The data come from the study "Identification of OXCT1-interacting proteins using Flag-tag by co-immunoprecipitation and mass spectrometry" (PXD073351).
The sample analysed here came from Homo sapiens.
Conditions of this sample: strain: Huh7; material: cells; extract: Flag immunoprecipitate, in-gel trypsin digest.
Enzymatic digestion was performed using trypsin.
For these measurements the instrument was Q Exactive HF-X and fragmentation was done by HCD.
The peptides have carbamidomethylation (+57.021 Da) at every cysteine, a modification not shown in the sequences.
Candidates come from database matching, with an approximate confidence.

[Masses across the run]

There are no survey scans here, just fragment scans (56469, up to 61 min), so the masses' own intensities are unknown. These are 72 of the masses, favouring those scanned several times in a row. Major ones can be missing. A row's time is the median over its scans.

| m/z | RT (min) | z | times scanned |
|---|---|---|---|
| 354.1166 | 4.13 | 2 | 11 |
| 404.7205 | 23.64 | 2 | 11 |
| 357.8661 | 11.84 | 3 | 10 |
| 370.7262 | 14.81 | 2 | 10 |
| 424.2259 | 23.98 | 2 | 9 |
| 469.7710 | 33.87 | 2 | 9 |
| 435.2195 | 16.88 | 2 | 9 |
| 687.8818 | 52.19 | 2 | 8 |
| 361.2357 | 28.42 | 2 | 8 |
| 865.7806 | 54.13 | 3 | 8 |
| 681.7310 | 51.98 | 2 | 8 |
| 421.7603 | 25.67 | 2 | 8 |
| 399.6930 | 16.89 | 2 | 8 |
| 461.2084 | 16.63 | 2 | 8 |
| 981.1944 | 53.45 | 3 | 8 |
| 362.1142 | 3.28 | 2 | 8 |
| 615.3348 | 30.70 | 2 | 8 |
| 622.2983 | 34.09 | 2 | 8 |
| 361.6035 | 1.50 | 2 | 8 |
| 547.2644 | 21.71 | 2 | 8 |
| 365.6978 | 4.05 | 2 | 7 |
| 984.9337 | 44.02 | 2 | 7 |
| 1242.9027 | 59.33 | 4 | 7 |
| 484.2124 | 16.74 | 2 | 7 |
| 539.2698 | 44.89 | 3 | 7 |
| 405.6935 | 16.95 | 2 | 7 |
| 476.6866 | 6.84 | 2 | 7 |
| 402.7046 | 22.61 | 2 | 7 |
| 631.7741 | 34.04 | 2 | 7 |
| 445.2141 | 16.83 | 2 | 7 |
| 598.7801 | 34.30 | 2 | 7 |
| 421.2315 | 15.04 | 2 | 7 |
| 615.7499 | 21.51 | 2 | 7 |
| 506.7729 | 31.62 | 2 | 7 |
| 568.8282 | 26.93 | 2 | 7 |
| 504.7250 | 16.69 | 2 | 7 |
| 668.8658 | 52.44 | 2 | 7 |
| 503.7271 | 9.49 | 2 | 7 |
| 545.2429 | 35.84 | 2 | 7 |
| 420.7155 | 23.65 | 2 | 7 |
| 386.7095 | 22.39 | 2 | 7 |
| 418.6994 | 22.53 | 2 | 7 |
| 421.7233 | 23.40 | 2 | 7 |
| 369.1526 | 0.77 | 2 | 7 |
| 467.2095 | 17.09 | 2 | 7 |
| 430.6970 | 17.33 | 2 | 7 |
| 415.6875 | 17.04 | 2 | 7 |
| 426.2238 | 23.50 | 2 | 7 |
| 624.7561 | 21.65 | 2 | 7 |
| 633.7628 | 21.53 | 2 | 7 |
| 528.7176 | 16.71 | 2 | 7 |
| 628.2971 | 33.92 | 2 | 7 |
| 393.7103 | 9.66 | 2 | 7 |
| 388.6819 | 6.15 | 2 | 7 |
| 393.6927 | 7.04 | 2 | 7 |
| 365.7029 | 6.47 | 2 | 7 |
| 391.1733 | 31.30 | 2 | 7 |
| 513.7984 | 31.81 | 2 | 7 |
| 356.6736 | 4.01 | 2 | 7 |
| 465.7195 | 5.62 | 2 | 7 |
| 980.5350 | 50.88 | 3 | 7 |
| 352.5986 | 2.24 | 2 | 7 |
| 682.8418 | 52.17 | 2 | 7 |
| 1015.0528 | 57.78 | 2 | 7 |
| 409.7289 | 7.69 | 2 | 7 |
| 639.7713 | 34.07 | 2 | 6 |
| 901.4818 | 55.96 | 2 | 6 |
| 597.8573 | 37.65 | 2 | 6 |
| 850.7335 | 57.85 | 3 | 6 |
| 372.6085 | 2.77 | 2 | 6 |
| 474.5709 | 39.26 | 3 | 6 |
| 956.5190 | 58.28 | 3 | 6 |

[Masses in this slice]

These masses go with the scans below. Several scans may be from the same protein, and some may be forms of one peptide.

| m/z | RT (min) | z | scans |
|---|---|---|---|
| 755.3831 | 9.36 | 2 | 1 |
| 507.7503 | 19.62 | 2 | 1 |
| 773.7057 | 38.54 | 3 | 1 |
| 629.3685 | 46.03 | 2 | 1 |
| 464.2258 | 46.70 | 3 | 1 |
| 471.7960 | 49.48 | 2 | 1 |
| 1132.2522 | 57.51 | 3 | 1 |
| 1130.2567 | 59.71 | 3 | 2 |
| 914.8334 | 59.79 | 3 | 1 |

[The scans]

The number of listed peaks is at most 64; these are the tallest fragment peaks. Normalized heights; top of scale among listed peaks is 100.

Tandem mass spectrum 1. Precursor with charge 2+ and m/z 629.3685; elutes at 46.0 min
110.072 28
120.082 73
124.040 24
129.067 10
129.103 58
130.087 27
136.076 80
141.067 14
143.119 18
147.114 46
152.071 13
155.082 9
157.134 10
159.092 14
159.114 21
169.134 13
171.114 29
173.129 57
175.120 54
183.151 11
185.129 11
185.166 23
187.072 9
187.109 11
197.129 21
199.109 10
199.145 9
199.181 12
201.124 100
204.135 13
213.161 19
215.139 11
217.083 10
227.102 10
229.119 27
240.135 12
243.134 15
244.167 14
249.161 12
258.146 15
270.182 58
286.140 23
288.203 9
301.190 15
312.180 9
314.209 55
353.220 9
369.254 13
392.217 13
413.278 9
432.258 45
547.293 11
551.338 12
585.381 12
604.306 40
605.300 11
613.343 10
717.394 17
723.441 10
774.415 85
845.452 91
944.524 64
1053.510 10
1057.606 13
What it could be:
#1 SLIVAGLGDGSIR: near certain, 99%
Protein: Regulatory-associated protein of mTOR (RPTOR, Q8N122)
Identified fragments:
m/z 129.067: int. AG
m/z 143.119: int. VA-CO
m/z 171.114: int. VA
m/z 173.129: a2
m/z 175.120: y1
m/z 185.166: int. IV-CO
m/z 201.124: b2
m/z 213.161: int. IV
m/z 240.135: int. GSI-H2O
m/z 258.146: int. GSI
m/z 286.140: int. LGD
m/z 288.203: y2
m/z 314.209: b3
m/z 413.278: b4
m/z 432.258: y4
m/z 604.306: y6
m/z 717.394: y7
m/z 774.415: y8
m/z 845.452: y9
m/z 944.524: y10
m/z 1057.606: y11

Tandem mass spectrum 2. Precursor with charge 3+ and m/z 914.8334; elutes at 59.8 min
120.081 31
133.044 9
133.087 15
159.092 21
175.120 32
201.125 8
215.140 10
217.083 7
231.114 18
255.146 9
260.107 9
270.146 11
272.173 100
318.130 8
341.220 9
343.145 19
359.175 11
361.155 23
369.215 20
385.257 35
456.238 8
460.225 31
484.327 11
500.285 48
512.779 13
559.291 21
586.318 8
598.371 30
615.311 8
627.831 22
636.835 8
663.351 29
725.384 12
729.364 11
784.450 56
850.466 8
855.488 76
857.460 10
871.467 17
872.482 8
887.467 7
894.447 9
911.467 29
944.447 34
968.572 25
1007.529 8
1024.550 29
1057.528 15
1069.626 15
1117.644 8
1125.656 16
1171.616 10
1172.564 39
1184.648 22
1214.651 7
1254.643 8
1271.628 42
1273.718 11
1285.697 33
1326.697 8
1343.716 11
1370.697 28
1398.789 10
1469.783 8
What it could be:
#1 TPLGELNWIFTAITDTIAWNVLPR at M+1: near certain, 98%
Protein: Regulatory-associated protein of mTOR (RPTOR, Q8N122)
Identified fragments:
m/z 120.081: Imm-F
m/z 159.092: Imm-W
m/z 175.120: y1
m/z 215.140: int. IT
m/z 217.083: int. TD
m/z 255.146: y2-NH3
m/z 272.173: y2
m/z 318.130: int. TDT
m/z 341.220: a4
m/z 369.215: b4
m/z 385.257: y3
m/z 484.327: y4
m/z 598.371: y5
m/z 725.384: b7
m/z 784.450: y6
m/z 850.466: y15-H2O²⁺
m/z 855.488: y7
m/z 894.447: b8-NH3
m/z 911.467: b8
m/z 968.572: y8
m/z 1007.529: b9-NH3
m/z 1024.550: b9
m/z 1069.626: y9
m/z 1171.616: b10
m/z 1184.648: y10
m/z 1285.697: y11
m/z 1343.716: b12
m/z 1398.789: y12

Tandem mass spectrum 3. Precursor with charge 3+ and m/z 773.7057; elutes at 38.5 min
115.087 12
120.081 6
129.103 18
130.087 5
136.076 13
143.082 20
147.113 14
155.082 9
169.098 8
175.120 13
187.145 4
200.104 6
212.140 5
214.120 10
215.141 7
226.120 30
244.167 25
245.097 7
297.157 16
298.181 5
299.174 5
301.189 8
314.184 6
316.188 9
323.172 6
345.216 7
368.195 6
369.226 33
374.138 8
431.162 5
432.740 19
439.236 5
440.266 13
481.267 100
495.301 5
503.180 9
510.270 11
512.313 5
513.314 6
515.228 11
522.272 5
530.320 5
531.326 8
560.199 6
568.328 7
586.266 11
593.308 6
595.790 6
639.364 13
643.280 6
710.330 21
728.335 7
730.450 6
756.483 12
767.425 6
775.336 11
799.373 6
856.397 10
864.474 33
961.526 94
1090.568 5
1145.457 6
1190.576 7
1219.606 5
What it could be:
#1 AAAPQAW(diox)AGPM(ox)EEPPQAQAPPR: likely, 75%
#2 AAAPQAW(diox)AGP(ox)MEEPPQAQAPPR: long shot, 15%
Protein: Drebrin (DBN1, Q16643)
Identified fragments (best match):
m/z 115.087: a2
m/z 143.082: b2
m/z 155.082: int. GP
m/z 169.098: int. AP
m/z 175.120: y1
m/z 200.104: int. QA
m/z 214.120: b3
m/z 226.120: int. PQ
m/z 245.097: int. PM(ox)
m/z 297.157: int. APQ
m/z 323.172: int. PPQ
m/z 368.195: int. AAPQ
m/z 369.226: y3
m/z 374.138: int. PM(ox)E
m/z 431.162: int. GPM(ox)E
m/z 432.740: y8²⁺
m/z 439.236: b5
m/z 440.266: y4
m/z 481.267: y9²⁺
m/z 503.180: int. PM(ox)EE
m/z 510.270: b6
m/z 515.228: int. PQAW(diox)
m/z 522.272: int. PPQAQ
m/z 568.328: y5
m/z 586.266: int. PQAW(diox)A
m/z 593.308: int. PPQAQA
m/z 639.364: y6
m/z 710.330: b7-H2O
m/z 728.335: b7
m/z 767.425: y7
m/z 799.373: b8
m/z 856.397: b9
m/z 864.474: y8
m/z 961.526: y9
m/z 1090.568: y10
m/z 1219.606: y11

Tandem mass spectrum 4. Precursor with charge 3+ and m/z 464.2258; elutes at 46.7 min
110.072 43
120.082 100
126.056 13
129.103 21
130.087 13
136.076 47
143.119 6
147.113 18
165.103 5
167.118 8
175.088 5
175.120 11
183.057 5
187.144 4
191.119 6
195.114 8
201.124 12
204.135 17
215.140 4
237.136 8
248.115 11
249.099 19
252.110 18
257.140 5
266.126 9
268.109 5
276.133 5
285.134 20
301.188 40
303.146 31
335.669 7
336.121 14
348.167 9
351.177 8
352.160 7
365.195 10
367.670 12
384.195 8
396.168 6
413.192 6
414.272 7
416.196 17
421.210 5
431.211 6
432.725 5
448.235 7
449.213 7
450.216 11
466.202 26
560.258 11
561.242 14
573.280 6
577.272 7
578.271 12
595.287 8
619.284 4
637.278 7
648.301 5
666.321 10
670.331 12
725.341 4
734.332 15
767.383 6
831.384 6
What it could be:
#1 QHVTEAFQFHF: near certain, 99%
Protein: D-3-phosphoglycerate dehydrogenase (PHGDH, O43175)
Identified fragments:
m/z 110.072: Imm-H
m/z 120.082: Imm-F
m/z 248.115: b2-H2O
m/z 249.099: b2-NH3
m/z 266.126: b2
m/z 285.134: y2-H2O
m/z 303.146: y2
m/z 348.167: b3-NH3
m/z 365.195: b3
m/z 413.192: int. QFH
m/z 448.235: b4-H2O
m/z 449.213: b4-NH3
m/z 450.216: y3
m/z 561.242: y4-NH3
m/z 577.272: b5-H2O
m/z 578.271: y4
m/z 595.287: b5
m/z 666.321: b6
m/z 725.341: y5

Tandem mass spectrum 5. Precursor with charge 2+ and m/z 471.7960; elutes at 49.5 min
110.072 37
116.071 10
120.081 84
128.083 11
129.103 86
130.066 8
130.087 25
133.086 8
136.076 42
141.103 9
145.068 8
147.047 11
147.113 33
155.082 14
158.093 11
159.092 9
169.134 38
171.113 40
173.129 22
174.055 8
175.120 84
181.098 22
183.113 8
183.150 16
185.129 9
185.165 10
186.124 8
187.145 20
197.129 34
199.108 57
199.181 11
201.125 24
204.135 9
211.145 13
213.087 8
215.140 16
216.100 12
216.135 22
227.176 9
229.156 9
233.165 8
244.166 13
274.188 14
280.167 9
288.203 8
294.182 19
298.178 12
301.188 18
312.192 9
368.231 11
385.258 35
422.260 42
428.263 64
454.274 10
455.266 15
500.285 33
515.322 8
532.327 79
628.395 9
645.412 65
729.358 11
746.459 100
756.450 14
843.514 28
What it could be:
#1 VPTIFPLR: near certain, 99%
Protein: THAP domain-containing protein 11 (THAP11, Q96EK4)
Identified fragments:
m/z 120.081: Imm-F
m/z 158.093: y1-NH3
m/z 169.134: a2
m/z 171.113: int. PT-CO
m/z 175.120: y1
m/z 181.098: int. PT-H2O
m/z 183.150: int. PL-CO
m/z 187.145: int. TI-CO
m/z 197.129: b2
m/z 199.108: int. PT
m/z 211.145: int. PL
m/z 215.140: int. TI
m/z 280.167: b3-H2O
m/z 288.203: y2
m/z 294.182: int. PTI-H2O
m/z 298.178: b3
m/z 312.192: int. PTI
m/z 368.231: y3-NH3
m/z 385.258: y3
m/z 422.260: y7²⁺
m/z 532.327: y4
m/z 645.412: y5
m/z 746.459: y6
m/z 843.514: y7

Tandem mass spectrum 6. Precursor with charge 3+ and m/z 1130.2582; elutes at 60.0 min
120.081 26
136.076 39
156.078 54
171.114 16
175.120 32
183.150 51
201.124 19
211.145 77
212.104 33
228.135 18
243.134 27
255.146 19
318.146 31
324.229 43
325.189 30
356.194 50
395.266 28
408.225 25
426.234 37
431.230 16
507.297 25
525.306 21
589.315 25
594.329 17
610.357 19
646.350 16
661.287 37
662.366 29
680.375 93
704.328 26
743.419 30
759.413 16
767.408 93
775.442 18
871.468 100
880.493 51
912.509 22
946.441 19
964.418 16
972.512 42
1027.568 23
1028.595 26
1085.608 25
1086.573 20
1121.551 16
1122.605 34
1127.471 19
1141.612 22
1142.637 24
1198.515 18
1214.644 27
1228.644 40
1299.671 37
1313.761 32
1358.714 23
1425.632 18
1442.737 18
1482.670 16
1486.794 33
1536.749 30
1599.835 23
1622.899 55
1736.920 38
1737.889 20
What it could be:
#1 EELIAELQDCEGLIVRSATKVTADVINAAEK at M+3: long shot, 30%
#2 IGFIGTGIMGQPMAANLQKAGHQLFLSEHHGK: long shot, 5%
#3 EELIAELQDCEGLIVRSATKVTADVIN(deam)AAEK at M+2: long shot, 5%
Protein: D-3-phosphoglycerate dehydrogenase (PHGDH, O43175), if the peptide is right
Identified fragments (best match):
m/z 680.375: y13²⁺
m/z 759.413: y15²⁺
m/z 1028.595: y20²⁺
m/z 1228.644: b22²⁺
m/z 1442.737: y27-NH3²⁺
m/z 1482.670: b13-H2O

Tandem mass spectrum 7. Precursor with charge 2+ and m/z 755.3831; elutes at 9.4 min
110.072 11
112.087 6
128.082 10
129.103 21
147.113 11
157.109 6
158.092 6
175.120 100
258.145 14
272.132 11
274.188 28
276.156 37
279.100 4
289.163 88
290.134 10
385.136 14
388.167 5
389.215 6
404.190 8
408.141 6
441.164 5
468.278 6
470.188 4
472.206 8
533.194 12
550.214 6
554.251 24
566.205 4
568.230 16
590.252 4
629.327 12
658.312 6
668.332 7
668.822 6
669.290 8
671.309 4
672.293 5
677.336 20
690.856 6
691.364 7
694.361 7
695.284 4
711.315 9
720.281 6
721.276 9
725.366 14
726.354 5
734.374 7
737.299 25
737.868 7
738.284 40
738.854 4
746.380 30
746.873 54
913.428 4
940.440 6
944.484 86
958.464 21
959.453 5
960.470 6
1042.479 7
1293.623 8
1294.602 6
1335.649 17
What it could be:
#1 EREQQIEEHRR: near certain, 98%
Protein: Drebrin (DBN1, Q16643)
Identified fragments:
m/z 110.072: Imm-H
m/z 112.087: Imm-R-NH3
m/z 157.109: y1-H2O
m/z 158.092: y1-NH3
m/z 175.120: y1
m/z 468.278: y3
m/z 668.332: b10²⁺
m/z 671.309: b5
m/z 690.856: y10²⁺
m/z 691.364: y10²⁺ 13C
m/z 726.354: y5
m/z 746.380: prec-H2O²⁺
m/z 746.873: prec-NH3²⁺
m/z 913.428: b7
m/z 1042.479: b8
m/z 1335.649: b10

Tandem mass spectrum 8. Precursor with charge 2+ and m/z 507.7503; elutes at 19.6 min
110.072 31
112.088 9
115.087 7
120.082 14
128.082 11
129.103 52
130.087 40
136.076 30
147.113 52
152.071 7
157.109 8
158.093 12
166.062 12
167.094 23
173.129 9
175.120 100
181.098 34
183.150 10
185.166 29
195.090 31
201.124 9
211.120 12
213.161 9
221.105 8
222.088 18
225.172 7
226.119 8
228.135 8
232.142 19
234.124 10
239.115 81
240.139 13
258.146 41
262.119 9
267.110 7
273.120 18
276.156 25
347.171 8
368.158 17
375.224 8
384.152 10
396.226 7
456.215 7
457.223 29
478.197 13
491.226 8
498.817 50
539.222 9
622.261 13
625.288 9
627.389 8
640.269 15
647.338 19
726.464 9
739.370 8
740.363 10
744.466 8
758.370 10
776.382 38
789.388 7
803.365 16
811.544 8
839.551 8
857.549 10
What it could be:
#1 THEGNTVEK: near certain, 99%
Identified fragments:
m/z 110.072: Imm-H
m/z 129.103: y1-H2O
m/z 130.087: y1-NH3
m/z 147.113: y1
m/z 211.120: a2
m/z 221.105: b2-H2O
m/z 239.115: b2
m/z 258.146: y2-H2O
m/z 273.120: int. GNT
m/z 276.156: y2
m/z 368.158: b3
m/z 375.224: y3
m/z 457.223: y8²⁺
m/z 539.222: b5
m/z 622.261: b6-H2O
m/z 640.269: b6
m/z 647.338: y6
m/z 758.370: y7-H2O
m/z 776.382: y7

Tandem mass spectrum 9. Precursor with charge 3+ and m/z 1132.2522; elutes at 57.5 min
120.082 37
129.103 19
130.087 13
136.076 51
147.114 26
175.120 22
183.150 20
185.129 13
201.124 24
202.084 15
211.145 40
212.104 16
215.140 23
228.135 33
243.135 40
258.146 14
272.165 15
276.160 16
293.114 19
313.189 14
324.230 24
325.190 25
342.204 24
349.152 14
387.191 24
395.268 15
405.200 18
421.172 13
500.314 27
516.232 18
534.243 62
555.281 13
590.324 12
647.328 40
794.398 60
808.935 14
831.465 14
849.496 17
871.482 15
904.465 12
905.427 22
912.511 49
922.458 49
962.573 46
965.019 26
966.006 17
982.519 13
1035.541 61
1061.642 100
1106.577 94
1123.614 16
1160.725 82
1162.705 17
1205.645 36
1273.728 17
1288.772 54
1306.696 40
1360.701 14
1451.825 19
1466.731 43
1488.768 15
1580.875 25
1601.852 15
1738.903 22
What it could be:
#1 ELVVALSHLVVQYESNFCTVALQFIEEEK: very likely, 95%
#2 LEVVALSHLVVQYESNFCTVALQFIEEEK: long shot, 5%
Protein: Regulatory-associated protein of mTOR (RPTOR, Q8N122)
Identified fragments (best match):
m/z 120.082: Imm-F
m/z 129.103: y1-H2O
m/z 130.087: y1-NH3
m/z 136.076: Imm-Y
m/z 147.114: y1
m/z 185.129: int. AL
m/z 201.124: int. LS
m/z 202.084: int. SN
m/z 215.140: a2
m/z 228.135: int. VQ
m/z 243.135: b2
m/z 258.146: y2-H2O
m/z 276.160: y2
m/z 293.114: int. YE
m/z 313.189: int. ALQ
m/z 342.204: b3
m/z 349.152: int. SNF
m/z 387.191: y3-H2O
m/z 405.200: y3
m/z 421.172: int. QYE
m/z 516.232: y4-H2O
m/z 534.243: y4
m/z 647.328: y5
m/z 794.398: y6
m/z 849.496: b8
m/z 905.427: y7-NH3
m/z 922.458: y7
m/z 962.573: b9
m/z 965.019: b17²⁺
m/z 1035.541: y8
m/z 1061.642: b10
m/z 1106.577: y9
m/z 1205.645: y10
m/z 1288.772: b12
m/z 1306.696: y11
m/z 1451.825: b13
m/z 1466.731: y12
m/z 1580.875: b14

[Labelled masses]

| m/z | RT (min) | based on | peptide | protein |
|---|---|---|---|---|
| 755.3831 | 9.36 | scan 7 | EREQQIEEHRR | DBN1 |
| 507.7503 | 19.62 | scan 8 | THEGNTVEK | - |
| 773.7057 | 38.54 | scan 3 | AAAPQAW(diox)AGPM(ox)EEPPQAQAPPR (site uncertain) | DBN1 |
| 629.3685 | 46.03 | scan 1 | SLIVAGLGDGSIR | RPTOR |
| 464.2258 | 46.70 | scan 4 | QHVTEAFQFHF | PHGDH |
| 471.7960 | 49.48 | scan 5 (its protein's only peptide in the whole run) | VPTIFPLR | THAP11 (rests on one peptide) |
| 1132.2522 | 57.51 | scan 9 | ELVVALSHLVVQYESNFCTVALQFIEEEK | RPTOR |
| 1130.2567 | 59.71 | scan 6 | EELIAELQDCEGLIVRSATKVTADVINAAEK at M+3 (only a guess) | PHGDH, if the peptide is right |
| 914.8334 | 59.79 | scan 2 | TPLGELNWIFTAITDTIAWNVLPR at M+1 | RPTOR |

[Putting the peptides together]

- Scans 1, 2 and 9: 3 peptides of Regulatory-associated protein of mTOR (RPTOR, Q8N122). These scans cover residues 307-330, 662-690 and 1179-1191 of its 1335 residues.
- Scans 3 and 7: 2 peptides of Drebrin (DBN1, Q16643). These scans cover residues 227-237 and 391-412 of its 649 residues.